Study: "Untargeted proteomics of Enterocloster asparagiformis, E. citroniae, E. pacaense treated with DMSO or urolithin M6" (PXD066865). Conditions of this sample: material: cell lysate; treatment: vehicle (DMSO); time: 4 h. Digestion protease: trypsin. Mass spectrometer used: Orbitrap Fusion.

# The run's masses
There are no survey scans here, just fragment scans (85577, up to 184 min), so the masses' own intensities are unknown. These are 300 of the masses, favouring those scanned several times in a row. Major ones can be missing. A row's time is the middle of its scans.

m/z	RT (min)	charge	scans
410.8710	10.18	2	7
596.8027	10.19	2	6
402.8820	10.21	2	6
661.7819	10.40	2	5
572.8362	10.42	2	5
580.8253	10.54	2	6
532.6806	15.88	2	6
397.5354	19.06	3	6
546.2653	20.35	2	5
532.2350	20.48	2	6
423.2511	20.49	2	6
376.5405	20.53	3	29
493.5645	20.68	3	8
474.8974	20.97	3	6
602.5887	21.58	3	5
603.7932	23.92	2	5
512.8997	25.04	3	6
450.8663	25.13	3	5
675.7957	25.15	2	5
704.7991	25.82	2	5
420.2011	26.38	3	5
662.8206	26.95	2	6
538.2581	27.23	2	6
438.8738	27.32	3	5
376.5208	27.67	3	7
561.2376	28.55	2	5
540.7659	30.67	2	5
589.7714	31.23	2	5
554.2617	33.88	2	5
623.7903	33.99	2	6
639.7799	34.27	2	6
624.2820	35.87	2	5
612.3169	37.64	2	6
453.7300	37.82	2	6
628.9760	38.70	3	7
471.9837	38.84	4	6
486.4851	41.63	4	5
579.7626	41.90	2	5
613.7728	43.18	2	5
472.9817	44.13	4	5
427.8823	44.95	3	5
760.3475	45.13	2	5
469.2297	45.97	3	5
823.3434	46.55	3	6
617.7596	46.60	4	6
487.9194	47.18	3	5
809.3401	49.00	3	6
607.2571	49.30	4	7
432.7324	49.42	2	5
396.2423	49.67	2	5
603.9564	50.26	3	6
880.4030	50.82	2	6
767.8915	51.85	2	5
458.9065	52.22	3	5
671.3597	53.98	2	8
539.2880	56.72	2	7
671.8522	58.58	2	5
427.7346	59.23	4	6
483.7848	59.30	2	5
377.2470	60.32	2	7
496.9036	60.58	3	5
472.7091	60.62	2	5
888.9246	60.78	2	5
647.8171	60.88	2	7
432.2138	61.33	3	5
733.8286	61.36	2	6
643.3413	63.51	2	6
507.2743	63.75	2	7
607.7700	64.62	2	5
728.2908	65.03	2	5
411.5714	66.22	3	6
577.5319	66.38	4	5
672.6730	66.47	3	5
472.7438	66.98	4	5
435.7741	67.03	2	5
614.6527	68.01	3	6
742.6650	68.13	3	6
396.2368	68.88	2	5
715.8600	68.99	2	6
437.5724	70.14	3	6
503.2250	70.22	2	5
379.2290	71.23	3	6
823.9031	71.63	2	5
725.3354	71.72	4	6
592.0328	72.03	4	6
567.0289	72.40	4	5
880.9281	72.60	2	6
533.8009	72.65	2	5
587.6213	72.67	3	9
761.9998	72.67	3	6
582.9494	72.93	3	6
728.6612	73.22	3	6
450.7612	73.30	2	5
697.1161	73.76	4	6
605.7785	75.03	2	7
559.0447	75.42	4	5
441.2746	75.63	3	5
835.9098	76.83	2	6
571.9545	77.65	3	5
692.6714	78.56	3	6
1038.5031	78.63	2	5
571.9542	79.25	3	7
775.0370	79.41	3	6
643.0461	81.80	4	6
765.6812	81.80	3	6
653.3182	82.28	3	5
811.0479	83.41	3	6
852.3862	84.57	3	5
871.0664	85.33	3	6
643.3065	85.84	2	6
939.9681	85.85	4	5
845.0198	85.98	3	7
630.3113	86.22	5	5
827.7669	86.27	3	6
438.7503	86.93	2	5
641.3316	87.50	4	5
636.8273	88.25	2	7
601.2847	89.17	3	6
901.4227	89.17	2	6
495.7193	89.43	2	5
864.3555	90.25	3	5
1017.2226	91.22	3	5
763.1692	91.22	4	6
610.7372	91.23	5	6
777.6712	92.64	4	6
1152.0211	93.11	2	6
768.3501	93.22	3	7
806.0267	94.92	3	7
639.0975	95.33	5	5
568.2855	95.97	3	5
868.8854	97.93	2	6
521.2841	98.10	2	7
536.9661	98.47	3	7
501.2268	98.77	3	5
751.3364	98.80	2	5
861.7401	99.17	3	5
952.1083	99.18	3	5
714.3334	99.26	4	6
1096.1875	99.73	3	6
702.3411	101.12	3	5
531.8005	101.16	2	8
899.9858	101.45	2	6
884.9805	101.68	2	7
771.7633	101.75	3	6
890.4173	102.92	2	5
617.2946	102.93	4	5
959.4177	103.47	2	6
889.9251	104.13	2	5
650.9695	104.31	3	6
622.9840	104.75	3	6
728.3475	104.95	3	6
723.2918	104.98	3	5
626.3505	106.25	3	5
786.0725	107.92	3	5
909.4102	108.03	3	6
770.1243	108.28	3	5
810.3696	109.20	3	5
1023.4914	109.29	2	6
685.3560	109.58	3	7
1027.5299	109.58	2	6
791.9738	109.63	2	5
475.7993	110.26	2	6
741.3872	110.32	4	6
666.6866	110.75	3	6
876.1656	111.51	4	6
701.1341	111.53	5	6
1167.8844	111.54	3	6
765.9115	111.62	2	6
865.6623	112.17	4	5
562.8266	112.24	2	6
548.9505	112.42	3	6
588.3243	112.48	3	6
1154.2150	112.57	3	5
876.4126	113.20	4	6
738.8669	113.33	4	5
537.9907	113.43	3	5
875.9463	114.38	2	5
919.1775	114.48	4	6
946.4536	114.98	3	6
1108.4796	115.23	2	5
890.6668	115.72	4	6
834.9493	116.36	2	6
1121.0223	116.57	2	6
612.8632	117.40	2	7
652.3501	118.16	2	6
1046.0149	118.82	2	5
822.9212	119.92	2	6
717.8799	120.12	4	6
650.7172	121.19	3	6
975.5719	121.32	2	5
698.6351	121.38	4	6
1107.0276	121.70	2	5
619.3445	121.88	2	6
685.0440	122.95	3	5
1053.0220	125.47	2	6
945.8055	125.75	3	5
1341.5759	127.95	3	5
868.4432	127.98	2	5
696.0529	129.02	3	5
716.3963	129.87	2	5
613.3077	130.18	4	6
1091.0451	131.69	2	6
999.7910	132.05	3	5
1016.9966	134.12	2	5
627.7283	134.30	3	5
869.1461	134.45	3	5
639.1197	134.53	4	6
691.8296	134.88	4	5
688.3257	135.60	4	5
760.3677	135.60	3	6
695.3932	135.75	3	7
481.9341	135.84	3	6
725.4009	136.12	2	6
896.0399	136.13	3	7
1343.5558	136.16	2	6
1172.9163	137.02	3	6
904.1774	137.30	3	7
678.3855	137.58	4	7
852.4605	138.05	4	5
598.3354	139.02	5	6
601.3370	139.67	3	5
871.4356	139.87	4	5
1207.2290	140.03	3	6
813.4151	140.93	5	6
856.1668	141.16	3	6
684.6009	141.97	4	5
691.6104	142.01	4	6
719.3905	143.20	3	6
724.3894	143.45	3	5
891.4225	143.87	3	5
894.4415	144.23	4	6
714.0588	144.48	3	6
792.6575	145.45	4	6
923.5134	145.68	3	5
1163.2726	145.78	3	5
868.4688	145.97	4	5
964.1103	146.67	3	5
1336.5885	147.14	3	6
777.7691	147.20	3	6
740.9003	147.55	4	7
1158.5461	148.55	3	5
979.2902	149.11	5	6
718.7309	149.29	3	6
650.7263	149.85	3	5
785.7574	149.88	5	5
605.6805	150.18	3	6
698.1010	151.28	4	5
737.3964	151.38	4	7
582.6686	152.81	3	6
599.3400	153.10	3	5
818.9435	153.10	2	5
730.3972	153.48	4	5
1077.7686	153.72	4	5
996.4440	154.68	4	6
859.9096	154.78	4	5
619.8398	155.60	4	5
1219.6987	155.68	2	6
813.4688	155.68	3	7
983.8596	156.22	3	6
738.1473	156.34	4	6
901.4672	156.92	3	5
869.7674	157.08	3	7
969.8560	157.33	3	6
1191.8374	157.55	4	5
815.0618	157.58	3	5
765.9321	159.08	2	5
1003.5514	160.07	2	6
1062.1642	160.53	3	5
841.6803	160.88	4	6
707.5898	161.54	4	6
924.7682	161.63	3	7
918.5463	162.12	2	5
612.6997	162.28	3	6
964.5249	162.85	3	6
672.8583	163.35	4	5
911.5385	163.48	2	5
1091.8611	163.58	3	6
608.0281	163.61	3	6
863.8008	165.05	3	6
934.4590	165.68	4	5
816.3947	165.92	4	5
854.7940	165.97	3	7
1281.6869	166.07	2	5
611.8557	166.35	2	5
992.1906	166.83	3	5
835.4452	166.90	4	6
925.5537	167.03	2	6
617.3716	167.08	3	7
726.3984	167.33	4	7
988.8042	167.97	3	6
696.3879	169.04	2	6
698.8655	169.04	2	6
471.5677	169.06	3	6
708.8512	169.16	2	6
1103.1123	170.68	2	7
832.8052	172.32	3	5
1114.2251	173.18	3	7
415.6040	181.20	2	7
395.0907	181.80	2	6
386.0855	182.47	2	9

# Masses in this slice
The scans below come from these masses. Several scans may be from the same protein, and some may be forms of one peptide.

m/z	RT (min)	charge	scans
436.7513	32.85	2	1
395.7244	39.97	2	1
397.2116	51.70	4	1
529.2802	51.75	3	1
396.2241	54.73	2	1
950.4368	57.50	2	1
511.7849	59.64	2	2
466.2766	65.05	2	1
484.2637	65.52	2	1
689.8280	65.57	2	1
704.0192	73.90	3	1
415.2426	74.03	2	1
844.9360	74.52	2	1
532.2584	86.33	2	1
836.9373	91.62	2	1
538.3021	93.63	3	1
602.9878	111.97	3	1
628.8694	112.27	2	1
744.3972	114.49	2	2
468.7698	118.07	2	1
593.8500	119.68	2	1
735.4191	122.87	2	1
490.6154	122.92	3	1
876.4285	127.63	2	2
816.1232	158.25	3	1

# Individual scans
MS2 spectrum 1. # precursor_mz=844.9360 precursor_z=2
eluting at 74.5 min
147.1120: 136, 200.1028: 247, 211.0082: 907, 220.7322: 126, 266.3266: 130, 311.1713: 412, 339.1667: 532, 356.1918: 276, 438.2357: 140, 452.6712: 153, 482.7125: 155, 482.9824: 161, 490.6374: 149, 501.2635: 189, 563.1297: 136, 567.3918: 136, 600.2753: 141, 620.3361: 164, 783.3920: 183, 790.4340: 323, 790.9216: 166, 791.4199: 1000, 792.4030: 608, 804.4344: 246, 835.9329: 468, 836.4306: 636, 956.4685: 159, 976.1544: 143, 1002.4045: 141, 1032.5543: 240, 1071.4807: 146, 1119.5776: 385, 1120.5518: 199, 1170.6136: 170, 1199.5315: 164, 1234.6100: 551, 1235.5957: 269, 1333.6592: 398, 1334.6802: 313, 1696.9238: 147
Peak assignments:
- y1 +K, 147.1120
- y5, 620.3361
- y7 +GL, 790.4340
- y10 +GGQ, 1032.5543
- y11 +S, 1119.5776
- y12 +D, 1234.6100
- y13 +V, 1333.6592
- b2 +QA, 200.1028
- b4 +GV, 356.1918
- y12-CH4SO, 1170.6136
- b4-NH3, 339.1667
- b5-NH3, 438.2357
- b13-NH3, 1199.5315
- p-H2O++, 835.9329
- p-NH3++, 836.4306
Candidate sequences:
#1 QAGVVDSGGQGLM[+15.9949]QVVK | high
Source protein: DAK2 domain fusion protein YloV (ABID13_001511, A0AA41FI50, Enterocloster citroniae)

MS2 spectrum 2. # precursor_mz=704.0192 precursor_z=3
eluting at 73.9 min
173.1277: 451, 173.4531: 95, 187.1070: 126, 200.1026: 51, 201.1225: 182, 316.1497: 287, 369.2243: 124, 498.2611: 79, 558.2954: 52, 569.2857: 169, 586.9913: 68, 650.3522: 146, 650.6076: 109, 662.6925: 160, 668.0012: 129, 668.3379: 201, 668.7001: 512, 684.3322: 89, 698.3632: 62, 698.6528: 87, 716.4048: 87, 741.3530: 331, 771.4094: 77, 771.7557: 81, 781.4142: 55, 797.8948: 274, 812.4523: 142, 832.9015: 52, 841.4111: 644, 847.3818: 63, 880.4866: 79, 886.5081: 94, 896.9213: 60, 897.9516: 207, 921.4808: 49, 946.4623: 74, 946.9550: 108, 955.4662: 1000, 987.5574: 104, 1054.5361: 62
Peak assignments:
- y3 +PPR, 369.2243
- y9++, 569.2857
- y11++ +TE, 684.3322
- y12++ +N, 741.3530
- y13++ +L, 797.8948
- y14++ +S, 841.4111
- y15++ +L, 897.9516
- y16++ +D, 955.4662
- b2 +TV, 201.1225
- b3 +D, 316.1497
- y14-NH3++, 832.9015
- y16-H2O++, 946.4623
- y16-NH3++, 946.9550
- a2, 173.1277
Candidate sequences:
#1 TVDLSLNTEPEQREEPPR | high
Source protein: DAK2 domain fusion protein YloV (ABID13_001511, A0AA41FI50, Enterocloster citroniae)

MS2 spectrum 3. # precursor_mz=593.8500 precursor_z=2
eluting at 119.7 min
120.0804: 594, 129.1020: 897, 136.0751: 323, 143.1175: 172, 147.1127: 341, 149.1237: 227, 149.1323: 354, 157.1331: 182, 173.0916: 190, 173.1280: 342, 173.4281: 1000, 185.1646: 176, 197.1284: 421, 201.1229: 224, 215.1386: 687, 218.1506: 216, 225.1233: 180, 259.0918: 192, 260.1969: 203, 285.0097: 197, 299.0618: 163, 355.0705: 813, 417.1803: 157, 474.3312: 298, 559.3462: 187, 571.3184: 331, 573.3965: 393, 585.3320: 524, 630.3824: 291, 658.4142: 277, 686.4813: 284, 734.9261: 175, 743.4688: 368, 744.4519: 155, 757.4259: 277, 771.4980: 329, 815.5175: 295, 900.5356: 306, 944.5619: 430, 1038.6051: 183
Peak assignments:
- y1 +K, 147.1127
- y2 +L, 260.1969
- y4 +TL, 474.3312
- y5 +V, 573.3965
- y6 +I, 686.4813
- y7 +E, 815.5175
- y8 +E, 944.5619
- y1-H2O, 129.1020
- b2-H2O, 225.1233
- a2, 215.1386
- p-NH3++, 585.3320
Candidate sequences:
#1 EIEEIVTLLK | high
Source protein: Thioredoxin family protein (WMQ36_23525, A0ABV1DC46, Enterocloster hominis)

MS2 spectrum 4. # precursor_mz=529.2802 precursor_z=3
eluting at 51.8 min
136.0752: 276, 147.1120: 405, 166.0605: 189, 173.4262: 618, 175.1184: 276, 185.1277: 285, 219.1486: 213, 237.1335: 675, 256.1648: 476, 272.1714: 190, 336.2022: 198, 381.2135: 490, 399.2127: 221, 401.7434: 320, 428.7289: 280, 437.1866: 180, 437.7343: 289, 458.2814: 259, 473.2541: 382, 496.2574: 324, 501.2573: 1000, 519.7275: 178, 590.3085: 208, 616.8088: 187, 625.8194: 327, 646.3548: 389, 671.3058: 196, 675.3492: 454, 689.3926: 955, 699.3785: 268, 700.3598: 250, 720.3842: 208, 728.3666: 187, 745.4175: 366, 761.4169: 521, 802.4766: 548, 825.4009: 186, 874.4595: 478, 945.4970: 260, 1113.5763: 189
Peak assignments:
- y1 +K, 147.1120
- y7, 761.4169
- y7++, 381.2135
- y10 +TNH, 1113.5763
- y11++ +H, 625.8194
- y12++ +V, 675.3492
- y13+++ +H, 496.2574
- b2 +VH, 237.1335
- b3 +V, 336.2022
- b4 +H, 473.2541
- b7 +TNH, 825.4009
- y5-NH3, 590.3085
- y6-H2O, 646.3548
- y11-H2O++, 616.8088
Candidate sequences:
#1 VHVHTNHPGLAFEK | fairly high
Source protein: DAK2 domain fusion protein YloV (ABID13_001511, A0AA41FI50, Enterocloster citroniae)

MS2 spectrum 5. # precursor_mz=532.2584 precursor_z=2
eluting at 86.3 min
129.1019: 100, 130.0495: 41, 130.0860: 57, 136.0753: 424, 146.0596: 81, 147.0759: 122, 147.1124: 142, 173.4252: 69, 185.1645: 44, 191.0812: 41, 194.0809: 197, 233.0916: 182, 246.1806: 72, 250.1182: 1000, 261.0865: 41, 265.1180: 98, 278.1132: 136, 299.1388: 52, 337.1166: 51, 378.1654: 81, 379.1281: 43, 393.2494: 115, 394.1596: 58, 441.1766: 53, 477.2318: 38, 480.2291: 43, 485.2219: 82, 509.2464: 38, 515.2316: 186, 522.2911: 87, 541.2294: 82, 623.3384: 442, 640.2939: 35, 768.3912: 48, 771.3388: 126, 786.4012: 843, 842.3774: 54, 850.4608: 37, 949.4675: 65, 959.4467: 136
Peak assignments:
- y1 +K, 147.1124
- y2 +V, 246.1806
- y3 +F, 393.2494
- y4 +E, 522.2911
- y5 +T, 623.3384
- y6 +Y, 786.4012
- y7 +Y, 949.4675
- b2 +NY, 278.1132
- b3 +Y, 441.1766
- y1-H2O, 129.1019
- y1-NH3, 130.0860
- y6-H2O, 768.3912
- b2-NH3, 261.0865
- a2, 250.1182
- int YT, 265.1180
- int TEF, 378.1654
- int YTE, 394.1596
- int TEFV, 477.2318
- int YTEF, 541.2294
- Y immonium, 136.0753
Candidate sequences:
#1 NYYTEFVK | high
Source protein: Hydroxylamine reductase (hcp, A0ABV1DCL7, Enterocloster hominis)

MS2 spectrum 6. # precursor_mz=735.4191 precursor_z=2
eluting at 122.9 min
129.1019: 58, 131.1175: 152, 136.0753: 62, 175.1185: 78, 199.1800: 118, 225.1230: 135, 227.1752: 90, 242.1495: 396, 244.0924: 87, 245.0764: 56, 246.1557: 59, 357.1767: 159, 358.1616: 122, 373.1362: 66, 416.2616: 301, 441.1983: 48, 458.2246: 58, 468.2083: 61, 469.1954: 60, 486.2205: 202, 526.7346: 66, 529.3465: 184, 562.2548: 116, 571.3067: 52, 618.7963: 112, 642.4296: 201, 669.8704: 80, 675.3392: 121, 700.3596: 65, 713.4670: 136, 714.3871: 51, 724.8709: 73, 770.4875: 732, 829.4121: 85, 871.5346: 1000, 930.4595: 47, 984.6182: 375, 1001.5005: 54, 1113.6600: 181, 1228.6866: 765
Peak assignments:
- y1 +R, 175.1185
- y2 +A, 246.1557
- y4 +GL, 416.2616
- y5 +I, 529.3465
- y6 +L, 642.4296
- y7 +A, 713.4670
- y8 +G, 770.4875
- y9 +T, 871.5346
- y10 +L, 984.6182
- y11 +E, 1113.6600
- y12 +D, 1228.6866
- b2 +LQ, 242.1495
- b3 +D, 357.1767
- b4 +E, 486.2205
- y13-H2O++, 669.8704
- b2-NH3, 225.1230
- b4-H2O, 468.2083
- b4-NH3, 469.1954
- a4, 458.2246
- int LI-CO, 199.1800
- int LI, 227.1752
- int QD, 244.0924
- int DE, 245.0764
- int DEL, 358.1616
- int QDE, 373.1362
Candidate sequences:
#1 LQDELTGALIGLAR | high
Source protein: Hydroxylamine reductase (hcp, A0ABV1DCL7, Enterocloster hominis)

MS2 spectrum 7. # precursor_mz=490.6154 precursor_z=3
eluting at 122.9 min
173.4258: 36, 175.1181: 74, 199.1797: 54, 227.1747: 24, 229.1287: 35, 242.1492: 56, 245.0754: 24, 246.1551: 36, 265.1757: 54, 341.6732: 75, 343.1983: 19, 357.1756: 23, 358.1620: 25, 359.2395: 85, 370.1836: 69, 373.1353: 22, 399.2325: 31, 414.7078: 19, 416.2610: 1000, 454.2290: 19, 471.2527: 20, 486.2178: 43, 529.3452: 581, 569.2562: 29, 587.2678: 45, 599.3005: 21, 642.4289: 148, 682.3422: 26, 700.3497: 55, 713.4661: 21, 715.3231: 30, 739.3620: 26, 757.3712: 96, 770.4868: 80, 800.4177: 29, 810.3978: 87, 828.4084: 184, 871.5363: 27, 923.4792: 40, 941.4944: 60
Same neutral mass as scan 6, in a different charge state and at about the same time. The peaks in common include that scan's y1, y2, y4, y5, y6, y7, y8 and y9.
Peak assignments:
- y1 +R, 175.1181
- y2 +A, 246.1551
- y3 +L, 359.2395
- y4 +G, 416.2610
- y5 +I, 529.3452
- y5++, 265.1757
- y6 +L, 642.4289
- y7 +A, 713.4661
- y8 +G, 770.4868
- y9 +T, 871.5363
- b2 +LQ, 242.1492
- b3 +D, 357.1756
- b4 +E, 486.2178
- b5 +L, 599.3005
- b6 +T, 700.3497
- b7 +G, 757.3712
- b8 +A, 828.4084
- b9 +L, 941.4944
- y2-NH3, 229.1287
- y4-NH3, 399.2325
- b6-H2O, 682.3422
- b7-H2O, 739.3620
- b8-H2O, 810.3978
- b9-H2O, 923.4792
- a8, 800.4177
- int LI-CO, 199.1797
- int LI, 227.1747
- int DE, 245.0754
- int LTGA, 343.1983
- int DEL, 358.1620
- int QDE, 373.1353
Candidate sequences:
#1 LQDELTGALIGLAR | high
Source protein: Hydroxylamine reductase (hcp, A0ABV1DCL7, Enterocloster hominis)

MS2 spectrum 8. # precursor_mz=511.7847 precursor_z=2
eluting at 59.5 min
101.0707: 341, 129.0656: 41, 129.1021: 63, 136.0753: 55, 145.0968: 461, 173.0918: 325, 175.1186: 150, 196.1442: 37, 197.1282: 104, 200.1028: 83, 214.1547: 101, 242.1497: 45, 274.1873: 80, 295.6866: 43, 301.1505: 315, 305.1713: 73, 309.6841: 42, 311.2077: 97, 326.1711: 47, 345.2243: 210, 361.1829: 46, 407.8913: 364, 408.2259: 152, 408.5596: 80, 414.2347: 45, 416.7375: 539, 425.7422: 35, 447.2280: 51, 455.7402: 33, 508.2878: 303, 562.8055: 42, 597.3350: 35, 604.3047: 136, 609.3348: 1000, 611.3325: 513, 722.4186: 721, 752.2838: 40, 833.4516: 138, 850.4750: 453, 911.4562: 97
Peak assignments:
- y1 +R, 175.1186
- y2 +V, 274.1873
- y3 +A, 345.2243
- y4 +Y, 508.2878
- y5 +T, 609.3348
- y5++, 305.1713
- y6 +I, 722.4186
- y7 +Q, 850.4750
- y7++, 425.7422
- b2 +TA, 173.0918
- b3 +Q, 301.1505
- b4 +I, 414.2347
- y7-NH3, 833.4516
- y7-H2O++, 416.7375
- a2, 145.0968
- int AQ, 200.1028
- int QI-CO, 214.1547
- int QI, 242.1497
- Q immonium, 101.0707
- Y immonium, 136.0753
Candidate sequences:
#1 TAQITYAVR | high
Source protein: DAK2 domain fusion protein YloV (ABID13_001511, A0AA41FI50, Enterocloster citroniae)

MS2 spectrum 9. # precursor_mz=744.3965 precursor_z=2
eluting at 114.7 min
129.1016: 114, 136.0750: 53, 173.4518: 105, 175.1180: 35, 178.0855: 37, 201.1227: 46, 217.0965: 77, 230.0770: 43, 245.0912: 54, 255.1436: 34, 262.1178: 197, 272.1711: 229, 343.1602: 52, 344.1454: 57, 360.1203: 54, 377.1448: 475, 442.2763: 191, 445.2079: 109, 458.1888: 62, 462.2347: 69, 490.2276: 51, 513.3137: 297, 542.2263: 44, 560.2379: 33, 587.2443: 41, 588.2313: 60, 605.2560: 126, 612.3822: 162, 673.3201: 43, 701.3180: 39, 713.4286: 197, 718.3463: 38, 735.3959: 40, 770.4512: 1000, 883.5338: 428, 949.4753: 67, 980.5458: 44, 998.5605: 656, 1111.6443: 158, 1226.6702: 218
Peak assignments:
- y1 +R, 175.1180
- y2 +P, 272.1711
- y4 +GL, 442.2763
- y5 +A, 513.3137
- y6 +V, 612.3822
- y7 +T, 713.4286
- y8 +G, 770.4512
- y9 +L, 883.5338
- y10 +D, 998.5605
- y11 +L, 1111.6443
- y12 +D, 1226.6702
- b2 +FN, 262.1178
- b3 +D, 377.1448
- b4 +L, 490.2276
- b5 +D, 605.2560
- y2-NH3, 255.1436
- y10-H2O, 980.5458
- b2-NH3, 245.0912
- b3-NH3, 360.1203
- b5-H2O, 587.2443
- b5-NH3, 588.2313
- b6-NH3, 701.3180
- a4, 462.2347
- p-H2O++, 735.3959
- int TV, 201.1227
- int ND, 230.0770
- int NDL, 343.1602
- int DLD, 344.1454
- int NDLD, 458.1888
Candidate sequences:
#1 FNDLDLGTVAGLPR | high
Source protein: Hydroxylamine reductase (hcp, A0ABV1DCL7, Enterocloster hominis)

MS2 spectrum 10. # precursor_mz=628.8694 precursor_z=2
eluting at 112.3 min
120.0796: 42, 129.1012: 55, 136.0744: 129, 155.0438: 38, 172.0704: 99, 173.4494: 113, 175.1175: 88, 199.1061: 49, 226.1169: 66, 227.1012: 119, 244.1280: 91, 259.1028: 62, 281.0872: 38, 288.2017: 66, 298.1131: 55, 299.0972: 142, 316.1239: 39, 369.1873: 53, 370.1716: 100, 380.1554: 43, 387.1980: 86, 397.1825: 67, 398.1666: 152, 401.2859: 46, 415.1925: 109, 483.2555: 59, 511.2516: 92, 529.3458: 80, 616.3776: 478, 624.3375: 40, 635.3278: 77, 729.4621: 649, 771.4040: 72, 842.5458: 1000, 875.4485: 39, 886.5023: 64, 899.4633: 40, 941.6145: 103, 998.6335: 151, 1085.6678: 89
Peak assignments:
- y1 +R, 175.1175
- y2 +L, 288.2017
- y3 +L, 401.2859
- y4 +Q, 529.3458
- y5 +S, 616.3776
- y6 +L, 729.4621
- y7 +I, 842.5458
- y8 +V, 941.6145
- y9 +G, 998.6335
- y10 +S, 1085.6678
- b2 +GN, 172.0704
- b3 +S, 259.1028
- b4 +G, 316.1239
- b5 +V, 415.1925
- b2-NH3, 155.0438
- b4-H2O, 298.1131
- b4-NH3, 299.0972
- b5-H2O, 397.1825
- b5-NH3, 398.1666
- b6-NH3, 511.2516
- b7-NH3, 624.3375
- a5, 387.1980
- int SGV-H2O, 226.1169
- int SGV, 244.1280
Candidate sequences:
#1 GNSGVILSQLLR | high
Source protein: DAK2 domain fusion protein YloV (ABID13_001511, A0AA41FI50, Enterocloster citroniae)

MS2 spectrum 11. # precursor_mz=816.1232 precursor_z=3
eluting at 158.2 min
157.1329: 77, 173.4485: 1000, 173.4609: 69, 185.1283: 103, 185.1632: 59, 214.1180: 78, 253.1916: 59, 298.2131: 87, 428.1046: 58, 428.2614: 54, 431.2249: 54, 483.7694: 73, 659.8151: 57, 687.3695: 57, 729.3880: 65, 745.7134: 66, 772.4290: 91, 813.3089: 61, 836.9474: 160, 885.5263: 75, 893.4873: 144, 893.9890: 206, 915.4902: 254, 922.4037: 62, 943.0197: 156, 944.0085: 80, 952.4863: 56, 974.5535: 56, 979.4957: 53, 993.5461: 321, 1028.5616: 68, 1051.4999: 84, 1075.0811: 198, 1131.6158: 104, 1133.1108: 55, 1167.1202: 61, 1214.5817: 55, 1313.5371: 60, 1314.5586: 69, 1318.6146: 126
Peak assignments:
- y13++, 687.3695
- y15++ +AV, 772.4290
- y16++ +E, 836.9474
- y17++ +L, 893.4873
- y18++ +V, 943.0197
- y19++ +T, 993.5461
- y20++ +Y, 1075.0811
- y21++ +L, 1131.6158
- y22++ +A, 1167.1202
- b2 +LA, 185.1283
- b3 +L, 298.2131
- b9, 974.5535
- a2, 157.1329
- y17++ isotope, 893.9890
Candidate sequences:
#1 LALYTVLEAVAAEQKDTAALLSR | fairly high
Source protein: Uncharacterized protein (CLOSTASPAR_04662, C0D5W6, [Clostridium] asparagiforme)

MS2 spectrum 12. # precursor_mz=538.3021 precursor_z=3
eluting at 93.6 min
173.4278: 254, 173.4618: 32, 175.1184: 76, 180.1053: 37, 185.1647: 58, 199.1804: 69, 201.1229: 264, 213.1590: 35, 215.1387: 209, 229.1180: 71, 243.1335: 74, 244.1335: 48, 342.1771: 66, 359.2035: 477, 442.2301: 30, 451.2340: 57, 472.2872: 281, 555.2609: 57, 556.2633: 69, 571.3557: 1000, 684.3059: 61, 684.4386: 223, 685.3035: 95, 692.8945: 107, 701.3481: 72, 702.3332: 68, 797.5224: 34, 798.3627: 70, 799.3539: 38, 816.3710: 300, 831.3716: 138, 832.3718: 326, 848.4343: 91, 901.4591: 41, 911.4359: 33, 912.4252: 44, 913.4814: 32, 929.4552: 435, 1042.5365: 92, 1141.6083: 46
Peak assignments:
- y1 +R, 175.1184
- y3 +PS, 359.2035
- y3++, 180.1053
- y4 +I, 472.2872
- y5 +V, 571.3557
- y6 +I, 684.4386
- y7 +I, 797.5224
- y12++, 692.8945
- b2 +DL, 229.1180
- b6, 702.3332
- b7 +N, 816.3710
- b8 +I, 929.4552
- b9 +I, 1042.5365
- b10 +V, 1141.6083
- y3-NH3, 342.1771
- b6-NH3, 685.3035
- b7-H2O, 798.3627
- b8-NH3, 912.4252
- a2, 201.1229
- a8, 901.4591
- int IV-CO, 185.1647
- int IV, 213.1590
- int LT, 215.1387
Candidate sequences:
#1 DLTEDKNIIVIPSR | high
Source protein: DAK2 domain fusion protein YloV (ABID13_001511, A0AA41FI50, Enterocloster citroniae)

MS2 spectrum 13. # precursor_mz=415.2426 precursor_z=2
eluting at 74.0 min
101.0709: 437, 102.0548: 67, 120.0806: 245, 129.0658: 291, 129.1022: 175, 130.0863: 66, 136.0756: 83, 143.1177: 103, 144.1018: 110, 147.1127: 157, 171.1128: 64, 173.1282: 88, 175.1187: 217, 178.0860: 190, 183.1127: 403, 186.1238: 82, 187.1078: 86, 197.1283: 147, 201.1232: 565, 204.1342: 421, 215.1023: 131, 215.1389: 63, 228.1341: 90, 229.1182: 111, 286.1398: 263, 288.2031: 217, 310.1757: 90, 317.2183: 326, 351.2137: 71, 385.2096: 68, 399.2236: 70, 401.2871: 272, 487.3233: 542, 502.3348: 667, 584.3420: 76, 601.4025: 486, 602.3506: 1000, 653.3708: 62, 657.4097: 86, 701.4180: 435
Peak assignments:
- y1 +K, 147.1127
- y2 +G, 204.1342
- y3 +L, 317.2183
- y5 +GL, 487.3233
- y6 +D, 602.3506
- y7 +V, 701.4180
- y7++, 351.2137
- b2 +GA, 129.0658
- b3 +V, 228.1341
- y1-H2O, 129.1022
- y1-NH3, 130.0863
- y2-H2O, 186.1238
- y2-NH3, 187.1078
- y6-H2O, 584.3420
- a2, 101.0709
- int AV-CO, 143.1177
- int AV, 171.1128
- int VD, 215.1023
- int AVD, 286.1398
- int VDGL, 385.2096
- int DGLL, 399.2236
Candidate sequences:
#1 GAVDGLLGK | high
Source protein: DAK2 domain fusion protein YloV (ABID13_001511, A0AA41FI50, Enterocloster citroniae)

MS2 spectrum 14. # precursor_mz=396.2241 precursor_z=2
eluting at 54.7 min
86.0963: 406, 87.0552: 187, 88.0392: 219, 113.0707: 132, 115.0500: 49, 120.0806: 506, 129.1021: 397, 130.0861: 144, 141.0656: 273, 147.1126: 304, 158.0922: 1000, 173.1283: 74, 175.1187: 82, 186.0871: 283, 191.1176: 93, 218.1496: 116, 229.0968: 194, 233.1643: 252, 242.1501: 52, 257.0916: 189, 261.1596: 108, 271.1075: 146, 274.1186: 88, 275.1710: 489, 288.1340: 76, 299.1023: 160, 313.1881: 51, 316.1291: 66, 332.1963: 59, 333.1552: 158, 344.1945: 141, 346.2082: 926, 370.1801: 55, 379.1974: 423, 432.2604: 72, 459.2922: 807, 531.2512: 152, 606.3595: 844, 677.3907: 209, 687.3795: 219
Peak assignments:
- y1 +K, 147.1126
- y2 +A, 218.1496
- y3 +G, 275.1710
- y4 +A, 346.2082
- y5 +L, 459.2922
- y6 +F, 606.3595
- y7 +A, 677.3907
- b2 +NA, 186.0871
- b3 +F, 333.1552
- y1-H2O, 129.1021
- y1-NH3, 130.0861
- b3-NH3, 316.1291
- a1, 87.0552
- a2, 158.0922
- int FL-CO, 233.1643
- int LAG, 242.1501
- int FL, 261.1596
- int LAGA, 313.1881
- int AFL, 332.1963
- L/I immonium, 86.0963
- F immonium, 120.0806
Candidate sequences:
#1 NAFLAGAK | high
Source protein: DAK2 domain fusion protein YloV (ABID13_001511, A0AA41FI50, Enterocloster citroniae)

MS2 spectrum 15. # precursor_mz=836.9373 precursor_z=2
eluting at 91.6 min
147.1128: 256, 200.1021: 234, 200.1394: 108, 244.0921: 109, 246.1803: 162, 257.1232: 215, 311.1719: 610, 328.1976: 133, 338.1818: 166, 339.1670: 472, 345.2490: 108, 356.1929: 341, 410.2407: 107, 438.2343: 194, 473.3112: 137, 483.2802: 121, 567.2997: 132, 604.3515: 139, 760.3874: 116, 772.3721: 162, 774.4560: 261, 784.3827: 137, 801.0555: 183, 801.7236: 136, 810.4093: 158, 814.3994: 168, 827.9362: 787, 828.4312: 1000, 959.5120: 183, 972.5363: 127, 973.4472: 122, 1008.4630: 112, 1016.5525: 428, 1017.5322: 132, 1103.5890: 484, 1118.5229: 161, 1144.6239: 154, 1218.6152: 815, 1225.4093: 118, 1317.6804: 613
Relative to scan 1, this peptide measures about 16.00 Da lighter. The peaks in common include scan 1's b2, b4 and y1. Moved by the same mass: scan 1's y5 to 604.3515, y10 to 1016.5525, y11 to 1103.5890, y12 to 1218.6152, y13 to 1317.6804.
Peak assignments:
- y1 +K, 147.1128
- y2 +V, 246.1803
- y3 +V, 345.2490
- y4 +Q, 473.3112
- y5 +M, 604.3515
- y7 +GL, 774.4560
- y10 +GGQ, 1016.5525
- y11 +S, 1103.5890
- y12 +D, 1218.6152
- y13 +V, 1317.6804
- b2 +QA, 200.1021
- b3 +G, 257.1232
- b4 +V, 356.1929
- b4-H2O, 338.1818
- b4-NH3, 339.1670
- b5-NH3, 438.2343
- a4, 328.1976
- p-H2O++, 827.9362
- p-NH3++, 828.4312
Candidate sequences:
#1 QAGVVDSGGQGLMQVVK | high
Source protein: DAK2 domain fusion protein YloV (ABID13_001511, A0AA41FI50, Enterocloster citroniae)

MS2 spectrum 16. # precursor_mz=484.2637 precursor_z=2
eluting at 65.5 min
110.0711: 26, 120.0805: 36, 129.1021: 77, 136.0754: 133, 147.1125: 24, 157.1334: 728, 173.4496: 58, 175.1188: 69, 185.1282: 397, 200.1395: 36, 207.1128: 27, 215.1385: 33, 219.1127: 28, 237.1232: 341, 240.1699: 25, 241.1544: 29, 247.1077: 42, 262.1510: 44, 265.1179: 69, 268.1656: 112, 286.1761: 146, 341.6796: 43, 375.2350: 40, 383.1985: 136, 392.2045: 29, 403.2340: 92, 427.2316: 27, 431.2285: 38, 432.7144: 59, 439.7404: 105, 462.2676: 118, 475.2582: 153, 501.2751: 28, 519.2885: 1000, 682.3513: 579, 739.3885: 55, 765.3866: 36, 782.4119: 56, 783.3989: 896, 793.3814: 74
Peak assignments:
- y1 +R, 175.1188
- y2 +S, 262.1510
- y3 +L, 375.2350
- y4 +S, 462.2676
- y5 +G, 519.2885
- y6 +Y, 682.3513
- y6++, 341.6796
- y7 +T, 783.3989
- y7++, 392.2045
- b2 +AL, 185.1282
- b3 +T, 286.1761
- y5-H2O, 501.2751
- y7-H2O, 765.3866
- y7-H2O++, 383.1985
- y8-H2O++, 439.7404
- b3-H2O, 268.1656
- b4-H2O, 431.2285
- a2, 157.1334
- p-H2O++, 475.2582
- int LT, 215.1385
- int TY-CO, 237.1232
- int TY-H2O, 247.1077
- int TY, 265.1179
- Y immonium, 136.0754
Candidate sequences:
#1 ALTYGSLSR | high
Source protein: a variant or close relative of DAK2 domain fusion protein YloV (ABID13_001511, A0AA41FI50, Enterocloster citroniae)

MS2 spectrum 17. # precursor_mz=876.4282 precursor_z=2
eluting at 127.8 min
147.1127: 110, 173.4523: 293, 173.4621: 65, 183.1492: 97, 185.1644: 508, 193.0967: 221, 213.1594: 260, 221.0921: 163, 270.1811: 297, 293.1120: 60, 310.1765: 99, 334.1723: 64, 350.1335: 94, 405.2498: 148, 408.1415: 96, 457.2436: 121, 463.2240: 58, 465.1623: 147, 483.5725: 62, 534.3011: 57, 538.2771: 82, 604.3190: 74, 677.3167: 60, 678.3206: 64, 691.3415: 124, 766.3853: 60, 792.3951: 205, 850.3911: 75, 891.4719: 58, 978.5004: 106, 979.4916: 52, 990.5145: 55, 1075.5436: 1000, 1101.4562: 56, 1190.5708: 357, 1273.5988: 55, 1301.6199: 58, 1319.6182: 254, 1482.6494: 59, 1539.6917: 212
Peak assignments:
- y1 +K, 147.1127
- y2 +Y, 310.1765
- y3 +F, 457.2436
- y4 +F, 604.3190
- y5 +S, 691.3415
- y6 +T, 792.3951
- y7 +V, 891.4719
- y8 +S, 978.5004
- y9 +P, 1075.5436
- y9++, 538.2771
- y10 +D, 1190.5708
- y11 +E, 1319.6182
- y13 +GY, 1539.6917
- b2 +VL, 213.1594
- b3 +G, 270.1811
- b6 +YED, 677.3167
- y11-H2O, 1301.6199
- a2, 185.1644
- int GY-CO, 193.0967
- int GY, 221.0921
- int YE, 293.1120
- int GYE, 350.1335
- int YED, 408.1415
- int GYED, 465.1623
Candidate sequences:
#1 VLGYEDPSVTSFFYK | high
Source protein: Hydroxylamine reductase (hcp, A0ABV1DCL7, Enterocloster hominis)

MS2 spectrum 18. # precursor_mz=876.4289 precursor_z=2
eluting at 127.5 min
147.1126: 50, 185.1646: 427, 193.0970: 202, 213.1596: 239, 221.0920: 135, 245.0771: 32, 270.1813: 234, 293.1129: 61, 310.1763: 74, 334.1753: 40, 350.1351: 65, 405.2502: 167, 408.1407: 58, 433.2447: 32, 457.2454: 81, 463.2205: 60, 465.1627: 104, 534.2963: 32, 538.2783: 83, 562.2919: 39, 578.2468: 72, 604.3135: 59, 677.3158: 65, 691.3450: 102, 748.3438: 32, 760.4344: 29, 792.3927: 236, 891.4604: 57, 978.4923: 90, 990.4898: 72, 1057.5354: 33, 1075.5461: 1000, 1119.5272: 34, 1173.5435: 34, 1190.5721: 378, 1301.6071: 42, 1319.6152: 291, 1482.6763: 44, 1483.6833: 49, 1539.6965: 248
The same precursor as scan 17 and at about the same time. The peaks in common include scan 17's y6, y7, y8, y9, y9++, y10, y11 and y13.
Peak assignments:
- y1 +K, 147.1126
- y2 +Y, 310.1763
- y3 +F, 457.2454
- y4 +F, 604.3135
- y5 +S, 691.3450
- y6 +T, 792.3927
- y7 +V, 891.4604
- y8 +S, 978.4923
- y9 +P, 1075.5461
- y9++, 538.2783
- y10 +D, 1190.5721
- y11 +E, 1319.6152
- y12 +Y, 1482.6763
- y13 +G, 1539.6965
- b2 +VL, 213.1596
- b3 +G, 270.1813
- b4 +Y, 433.2447
- b5 +E, 562.2919
- b6 +D, 677.3158
- y9-H2O, 1057.5354
- y10-NH3, 1173.5435
- y11-H2O, 1301.6071
- a2, 185.1646
- a4, 405.2502
- a5, 534.2963
- int GY-CO, 193.0970
- int GY, 221.0920
- int ED, 245.0771
- int YE, 293.1129
- int LGY, 334.1753
- int GYE, 350.1351
- int YED, 408.1407
- int LGYE, 463.2205
- int GYED, 465.1627
- y12 isotope, 1483.6833
Candidate sequences:
#1 VLGYEDPSVTSFFYK | high
Source protein: Hydroxylamine reductase (hcp, A0ABV1DCL7, Enterocloster hominis)

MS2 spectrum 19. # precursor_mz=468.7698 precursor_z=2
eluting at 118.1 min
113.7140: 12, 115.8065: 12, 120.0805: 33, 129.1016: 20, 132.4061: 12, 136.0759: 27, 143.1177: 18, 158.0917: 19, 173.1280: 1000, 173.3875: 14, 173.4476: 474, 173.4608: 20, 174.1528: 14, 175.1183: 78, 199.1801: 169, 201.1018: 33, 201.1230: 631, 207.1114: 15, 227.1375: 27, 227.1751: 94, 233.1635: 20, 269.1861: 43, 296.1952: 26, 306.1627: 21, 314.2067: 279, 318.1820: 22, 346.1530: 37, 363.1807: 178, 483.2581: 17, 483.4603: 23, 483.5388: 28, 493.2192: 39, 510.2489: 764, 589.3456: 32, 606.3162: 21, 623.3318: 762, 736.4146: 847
Peak assignments:
- y1 +R, 175.1183
- y2 +M, 306.1627
- y3 +G, 363.1807
- y4 +F, 510.2489
- y5 +L, 623.3318
- y6 +L, 736.4146
- b2 +SL, 201.1230
- b3 +L, 314.2067
- y1-NH3, 158.0917
- y3-NH3, 346.1530
- y4-NH3, 493.2192
- b3-H2O, 296.1952
- a2, 173.1280
- int LL-CO, 199.1801
- int LL, 227.1751
- int LFG, 318.1820
- F immonium, 120.0805
Candidate sequences:
#1 SLLLFGMR | high
Source protein: Hydroxylamine reductase (hcp, A0ABV1DCL7, Enterocloster hominis)

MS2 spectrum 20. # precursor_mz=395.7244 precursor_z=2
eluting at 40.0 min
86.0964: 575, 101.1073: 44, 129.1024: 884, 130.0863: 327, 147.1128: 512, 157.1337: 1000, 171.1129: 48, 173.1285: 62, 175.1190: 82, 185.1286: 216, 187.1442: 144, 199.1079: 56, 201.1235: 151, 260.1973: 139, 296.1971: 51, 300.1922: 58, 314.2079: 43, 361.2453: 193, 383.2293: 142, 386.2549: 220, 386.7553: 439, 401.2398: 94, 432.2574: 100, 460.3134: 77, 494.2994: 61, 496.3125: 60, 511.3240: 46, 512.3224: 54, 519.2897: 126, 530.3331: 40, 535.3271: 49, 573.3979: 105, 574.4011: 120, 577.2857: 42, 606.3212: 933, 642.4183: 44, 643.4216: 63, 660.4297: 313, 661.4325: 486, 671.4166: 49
Peak assignments:
- y1 +R, 175.1190
- y4 +GSL, 432.2574
- y5 +S, 519.2897
- y6 +S, 606.3212
- b2 +AI, 185.1286
- a2, 157.1337
- L/I immonium, 86.0964
Candidate sequences:
#1 AISSGSLR | medium
Source protein: DAK2 domain fusion protein YloV (ABID13_001511, A0AA41FI50, Enterocloster citroniae), if the peptide is right
Probably co-isolated: KSLVTIK (2+, m/z 394.77): y1 147.1128, y2 260.1973, y3 361.2453, y4 460.3134, y5 573.3979, b6 642.4183, y6 660.4297

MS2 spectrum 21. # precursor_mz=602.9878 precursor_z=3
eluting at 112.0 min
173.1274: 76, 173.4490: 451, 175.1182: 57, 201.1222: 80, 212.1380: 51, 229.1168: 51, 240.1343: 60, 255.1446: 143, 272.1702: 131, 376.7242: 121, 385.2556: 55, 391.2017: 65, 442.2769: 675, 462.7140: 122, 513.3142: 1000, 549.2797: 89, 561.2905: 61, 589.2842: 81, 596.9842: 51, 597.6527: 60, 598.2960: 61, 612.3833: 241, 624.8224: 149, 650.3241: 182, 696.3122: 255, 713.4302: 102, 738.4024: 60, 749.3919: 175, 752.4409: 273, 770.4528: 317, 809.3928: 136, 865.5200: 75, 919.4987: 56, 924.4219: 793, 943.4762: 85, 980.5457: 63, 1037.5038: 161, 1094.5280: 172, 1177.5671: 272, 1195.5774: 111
Compared with scan 9, this peptide measures about 319.16 Da heavier. Shared peaks include scan 9's y1, y2, y4, y5, y6, y7 and y8. Moved by the same mass: scan 9's b3 to 696.3122 (b5 here), b4 to 809.3928 (b6 here), b5 to 924.4219 (b7 here).
Peak assignments:
- y1 +R, 175.1182
- y2 +P, 272.1702
- y3 +L, 385.2556
- y4 +G, 442.2769
- y5 +A, 513.3142
- y6 +V, 612.3833
- y7 +T, 713.4302
- y8 +G, 770.4528
- b5, 696.3122
- b6 +L, 809.3928
- b7 +D, 924.4219
- b7++, 462.7140
- b8 +L, 1037.5038
- b9 +G, 1094.5280
- b10 +T, 1195.5774
- b10++, 598.2960
- y2-NH3, 255.1446
- y8-H2O, 752.4409
- y8-H2O++, 376.7242
- y9-H2O, 865.5200
- y10-H2O, 980.5457
- b10-H2O, 1177.5671
- b10-H2O++, 589.2842
- p-H2O+++, 596.9842
- int TV-CO, 173.1274
- int TV, 201.1222
- int DL, 229.1168
Candidate sequences:
#1 YRFNDLDLGTVAGLPR | high
Source protein: Hydroxylamine reductase (hcp, A0ABV1DCL7, Enterocloster hominis)

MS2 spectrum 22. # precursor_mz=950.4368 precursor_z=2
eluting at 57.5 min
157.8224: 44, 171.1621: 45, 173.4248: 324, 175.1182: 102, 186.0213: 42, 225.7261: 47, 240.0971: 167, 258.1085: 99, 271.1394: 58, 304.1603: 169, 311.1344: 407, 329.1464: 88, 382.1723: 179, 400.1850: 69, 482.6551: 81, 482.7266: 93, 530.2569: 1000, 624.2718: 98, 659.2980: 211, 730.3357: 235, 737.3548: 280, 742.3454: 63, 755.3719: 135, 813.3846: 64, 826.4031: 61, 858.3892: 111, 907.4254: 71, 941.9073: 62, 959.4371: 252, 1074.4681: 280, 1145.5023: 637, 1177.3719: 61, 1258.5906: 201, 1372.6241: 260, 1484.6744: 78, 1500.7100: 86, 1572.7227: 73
Peak assignments:
- y1 +R, 175.1182
- y2 +E, 304.1603
- y4 +PE, 530.2569
- y5 +E, 659.2980
- y6 +A, 730.3357
- y7 +Q, 858.3892
- y8 +T, 959.4371
- y9 +D, 1074.4681
- y10 +A, 1145.5023
- y11 +L, 1258.5906
- y12 +N, 1372.6241
- y13 +Q, 1500.7100
- b2 +EQ, 258.1085
- b3 +A, 329.1464
- b4 +A, 400.1850
- b7 +QNL, 755.3719
- b8 +A, 826.4031
- y13-NH3++, 742.3454
- y15-NH3++, 813.3846
- b2-H2O, 240.0971
- b3-H2O, 311.1344
- b4-H2O, 382.1723
- b6-H2O, 624.2718
- b7-H2O, 737.3548
- p-NH3++, 941.9073
- int QAA, 271.1394
Candidate sequences:
#1 EQAAQNLADTQAEPEER | high
Source protein: DAK2 domain fusion protein YloV (ABID13_001511, A0AA41FI50, Enterocloster citroniae)

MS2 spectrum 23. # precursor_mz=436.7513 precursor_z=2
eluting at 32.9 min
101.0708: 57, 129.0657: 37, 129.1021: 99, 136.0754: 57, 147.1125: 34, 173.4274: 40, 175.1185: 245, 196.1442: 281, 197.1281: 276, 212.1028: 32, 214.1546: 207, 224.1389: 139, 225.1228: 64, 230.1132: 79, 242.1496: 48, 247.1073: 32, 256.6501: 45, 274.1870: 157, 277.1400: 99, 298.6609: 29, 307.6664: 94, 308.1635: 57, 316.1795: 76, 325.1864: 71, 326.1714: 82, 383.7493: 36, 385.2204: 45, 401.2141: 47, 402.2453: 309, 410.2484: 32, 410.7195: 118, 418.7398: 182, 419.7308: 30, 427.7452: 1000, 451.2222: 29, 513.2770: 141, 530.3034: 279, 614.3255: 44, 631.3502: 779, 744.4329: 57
Peak assignments:
- y1 +R, 175.1185
- y2 +V, 274.1870
- y3 +Q, 402.2453
- y4 +Q, 530.3034
- y5 +T, 631.3502
- y5++, 316.1795
- y6 +L, 744.4329
- b2 +QL, 242.1496
- y3-NH3, 385.2204
- y4-NH3, 513.2770
- y5-NH3, 614.3255
- y5-NH3++, 307.6664
- b2-H2O, 224.1389
- b2-NH3, 225.1228
- b3-H2O, 325.1864
- b3-NH3, 326.1714
- a1, 101.0708
- a2, 214.1546
- p-H2O++, 427.7452
- int TQ-H2O, 212.1028
- int TQ, 230.1132
Candidate sequences:
#1 QLTQQVR | high
Source protein: Hydroxylamine reductase (hcp, A0ABV1DCL7, Enterocloster hominis)

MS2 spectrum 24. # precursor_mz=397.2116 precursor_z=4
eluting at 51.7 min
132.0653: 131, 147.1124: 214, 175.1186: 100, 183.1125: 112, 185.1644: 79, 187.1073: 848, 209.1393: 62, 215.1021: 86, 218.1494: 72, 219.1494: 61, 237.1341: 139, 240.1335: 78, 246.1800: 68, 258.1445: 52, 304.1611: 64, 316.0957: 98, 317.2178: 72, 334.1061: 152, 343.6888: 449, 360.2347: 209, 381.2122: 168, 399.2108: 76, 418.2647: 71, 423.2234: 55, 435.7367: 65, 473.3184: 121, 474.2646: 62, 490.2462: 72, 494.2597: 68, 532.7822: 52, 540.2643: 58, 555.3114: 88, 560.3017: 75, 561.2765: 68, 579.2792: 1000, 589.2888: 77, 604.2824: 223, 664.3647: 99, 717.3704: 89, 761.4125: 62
Same neutral mass as scan 4, at another charge and at about the same time. Recurring here: scan 4's b2, y1, y7 and y7++.
Peak assignments:
- y1 +K, 147.1124
- y3 +FE, 423.2234
- y4 +A, 494.2597
- y6 +GL, 664.3647
- y7 +P, 761.4125
- y7++, 381.2122
- b2 +VH, 237.1341
- b9++, 490.2462
- y2-H2O, 258.1445
- a2, 209.1393
Candidate sequences:
#1 VHVHTNHPGLAFEK | high
Source protein: DAK2 domain fusion protein YloV (ABID13_001511, A0AA41FI50, Enterocloster citroniae)

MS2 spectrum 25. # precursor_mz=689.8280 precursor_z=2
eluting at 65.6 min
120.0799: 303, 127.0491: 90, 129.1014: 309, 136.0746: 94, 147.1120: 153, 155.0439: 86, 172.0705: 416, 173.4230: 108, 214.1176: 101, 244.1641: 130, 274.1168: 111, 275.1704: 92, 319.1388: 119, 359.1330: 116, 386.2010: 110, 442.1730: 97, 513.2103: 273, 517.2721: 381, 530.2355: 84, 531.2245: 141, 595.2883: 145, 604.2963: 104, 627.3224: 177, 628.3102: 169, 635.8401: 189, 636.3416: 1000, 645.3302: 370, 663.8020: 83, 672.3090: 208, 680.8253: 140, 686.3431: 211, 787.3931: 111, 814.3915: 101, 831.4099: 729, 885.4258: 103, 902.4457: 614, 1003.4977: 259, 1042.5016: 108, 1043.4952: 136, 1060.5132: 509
Peak assignments:
- y1 +K, 147.1120
- y2 +Q, 275.1704
- y4 +NQ, 517.2721
- y5 +Q, 645.3302
- y6 +W, 831.4099
- y7 +A, 902.4457
- y8 +T, 1003.4977
- y9 +G, 1060.5132
- y10++ +F, 604.2963
- b2 +GN, 172.0705
- b3 +F, 319.1388
- y1-H2O, 129.1014
- y3-NH3, 386.2010
- y7-NH3, 885.4258
- y9-H2O, 1042.5016
- y9-NH3, 1043.4952
- y10-H2O++, 595.2883
- b2-NH3, 155.0439
- b4-NH3, 359.1330
- b6-H2O, 530.2355
- p-H2O++, 680.8253
- F immonium, 120.0799
Candidate sequences:
#1 GNFGTAWQNQQK | high
Source protein: Hydroxylamine reductase (hcp, A0ABV1DCL7, Enterocloster hominis)

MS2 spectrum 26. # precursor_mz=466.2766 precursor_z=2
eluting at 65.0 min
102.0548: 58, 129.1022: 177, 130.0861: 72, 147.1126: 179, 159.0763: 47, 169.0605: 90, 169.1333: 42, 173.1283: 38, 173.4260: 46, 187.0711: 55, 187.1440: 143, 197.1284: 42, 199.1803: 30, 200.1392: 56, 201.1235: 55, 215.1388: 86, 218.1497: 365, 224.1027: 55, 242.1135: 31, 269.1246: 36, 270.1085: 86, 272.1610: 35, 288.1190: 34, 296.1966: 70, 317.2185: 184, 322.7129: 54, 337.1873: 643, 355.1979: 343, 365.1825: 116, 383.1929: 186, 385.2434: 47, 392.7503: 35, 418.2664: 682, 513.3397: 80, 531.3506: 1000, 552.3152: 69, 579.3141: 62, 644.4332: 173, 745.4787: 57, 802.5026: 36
Peak assignments:
- y1 +K, 147.1126
- y2 +A, 218.1497
- y3 +V, 317.2185
- y4 +T, 418.2664
- y5 +L, 531.3506
- y6 +I, 644.4332
- y7 +T, 745.4787
- y8 +G, 802.5026
- b2 +EG, 187.0711
- b3 +T, 288.1190
- y1-H2O, 129.1022
- y1-NH3, 130.0861
- y2-H2O, 200.1392
- y2-NH3, 201.1235
- y5-H2O, 513.3397
- y8-H2O++, 392.7503
- b2-H2O, 169.0605
- b3-H2O, 270.1085
- b4-H2O, 383.1929
- a1, 102.0548
- a2, 159.0763
- int TI-CO, 187.1440
- int TI-H2O, 197.1284
- int TI, 215.1388
- int GTI, 272.1610
- int GTIL, 385.2434
Candidate sequences:
#1 EGTILTVAK | high
Source protein: DAK2 domain fusion protein YloV (ABID13_001511, A0AA41FI50, Enterocloster citroniae)

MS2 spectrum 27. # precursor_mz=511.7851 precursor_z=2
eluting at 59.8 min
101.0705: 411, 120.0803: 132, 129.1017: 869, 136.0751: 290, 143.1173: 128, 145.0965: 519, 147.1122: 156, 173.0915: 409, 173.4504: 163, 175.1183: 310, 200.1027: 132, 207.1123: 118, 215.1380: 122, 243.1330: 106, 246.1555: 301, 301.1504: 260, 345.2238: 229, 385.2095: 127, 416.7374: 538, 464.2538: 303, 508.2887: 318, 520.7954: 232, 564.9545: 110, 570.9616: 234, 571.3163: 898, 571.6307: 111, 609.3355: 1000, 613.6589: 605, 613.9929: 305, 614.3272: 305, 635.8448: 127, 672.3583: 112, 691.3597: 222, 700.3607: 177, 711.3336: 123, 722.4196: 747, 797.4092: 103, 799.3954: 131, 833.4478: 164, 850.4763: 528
Same precursor as scan 8 and at about the same time. Shared peaks include that scan's b2, b3, y1, y3, y4, y5, y6 and y7.
Peak assignments:
- y1 +R, 175.1183
- y3 +AV, 345.2238
- y4 +Y, 508.2887
- y5 +T, 609.3355
- y6 +I, 722.4196
- y7 +Q, 850.4763
- b2 +TA, 173.0915
- b3 +Q, 301.1504
- y7-NH3, 833.4478
- y7-H2O++, 416.7374
- a2, 145.0965
- int AQ, 200.1027
- int IT, 215.1380
- Q immonium, 101.0705
- Y immonium, 136.0751
Candidate sequences:
#1 TAQITYAVR | high
Source protein: DAK2 domain fusion protein YloV (ABID13_001511, A0AA41FI50, Enterocloster citroniae)

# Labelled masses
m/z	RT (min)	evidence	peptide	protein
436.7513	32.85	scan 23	QLTQQVR	hcp
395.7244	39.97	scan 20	AISSGSLR (uncertain)	DAK2 domain fusion protein YloV (A0AA41FI50), if the peptide is right
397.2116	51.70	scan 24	VHVHTNHPGLAFEK	DAK2 domain fusion protein YloV (A0AA41FI50)
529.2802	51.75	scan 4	VHVHTNHPGLAFEK	DAK2 domain fusion protein YloV (A0AA41FI50)
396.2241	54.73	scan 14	NAFLAGAK	DAK2 domain fusion protein YloV (A0AA41FI50)
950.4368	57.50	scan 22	EQAAQNLADTQAEPEER	DAK2 domain fusion protein YloV (A0AA41FI50)
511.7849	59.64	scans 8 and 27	TAQITYAVR	DAK2 domain fusion protein YloV (A0AA41FI50)
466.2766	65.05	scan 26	EGTILTVAK	DAK2 domain fusion protein YloV (A0AA41FI50)
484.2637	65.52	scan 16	ALTYGSLSR	a variant or close relative of DAK2 domain fusion protein YloV (A0AA41FI50)
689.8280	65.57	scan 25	GNFGTAWQNQQK	hcp
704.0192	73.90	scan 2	TVDLSLNTEPEQREEPPR	DAK2 domain fusion protein YloV (A0AA41FI50)
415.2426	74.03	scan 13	GAVDGLLGK	DAK2 domain fusion protein YloV (A0AA41FI50)
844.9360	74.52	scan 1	QAGVVDSGGQGLM[+15.9949]QVVK	DAK2 domain fusion protein YloV (A0AA41FI50)
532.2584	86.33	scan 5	NYYTEFVK	hcp
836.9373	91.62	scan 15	QAGVVDSGGQGLMQVVK	DAK2 domain fusion protein YloV (A0AA41FI50)
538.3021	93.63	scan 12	DLTEDKNIIVIPSR	DAK2 domain fusion protein YloV (A0AA41FI50)
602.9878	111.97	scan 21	YRFNDLDLGTVAGLPR	hcp
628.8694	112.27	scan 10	GNSGVILSQLLR	DAK2 domain fusion protein YloV (A0AA41FI50)
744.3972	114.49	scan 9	FNDLDLGTVAGLPR	hcp
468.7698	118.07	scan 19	SLLLFGMR	hcp
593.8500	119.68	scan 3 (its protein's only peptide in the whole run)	EIEEIVTLLK	Thioredoxin family protein (A0ABV1DC46) (rests on one peptide)
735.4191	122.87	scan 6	LQDELTGALIGLAR	hcp
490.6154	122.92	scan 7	LQDELTGALIGLAR	hcp
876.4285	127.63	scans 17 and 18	VLGYEDPSVTSFFYK	hcp
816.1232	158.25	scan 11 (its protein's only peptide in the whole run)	LALYTVLEAVAAEQKDTAALLSR	Uncharacterized protein (C0D5W6) (rests on one peptide)

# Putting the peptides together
- Scans 1, 2, 4, 8, 10, 12, 13, 14, 15, 16, 22, 24, 26 and 27: 11 peptides of DAK2 domain fusion protein YloV (ABID13_001511, A0AA41FI50, Enterocloster citroniae) or of its close relatives. Scan 20 may belong here too.
- Scans 5, 6, 7, 9, 17, 18, 19, 21, 23 and 25: 8 peptides of Hydroxylamine reductase (hcp, A0ABV1DCL7, Enterocloster hominis). These scans cover residues 35-48, 83-89, 129-136, 147-161, 267-278, 395-402 and 418-433 of its 533 residues.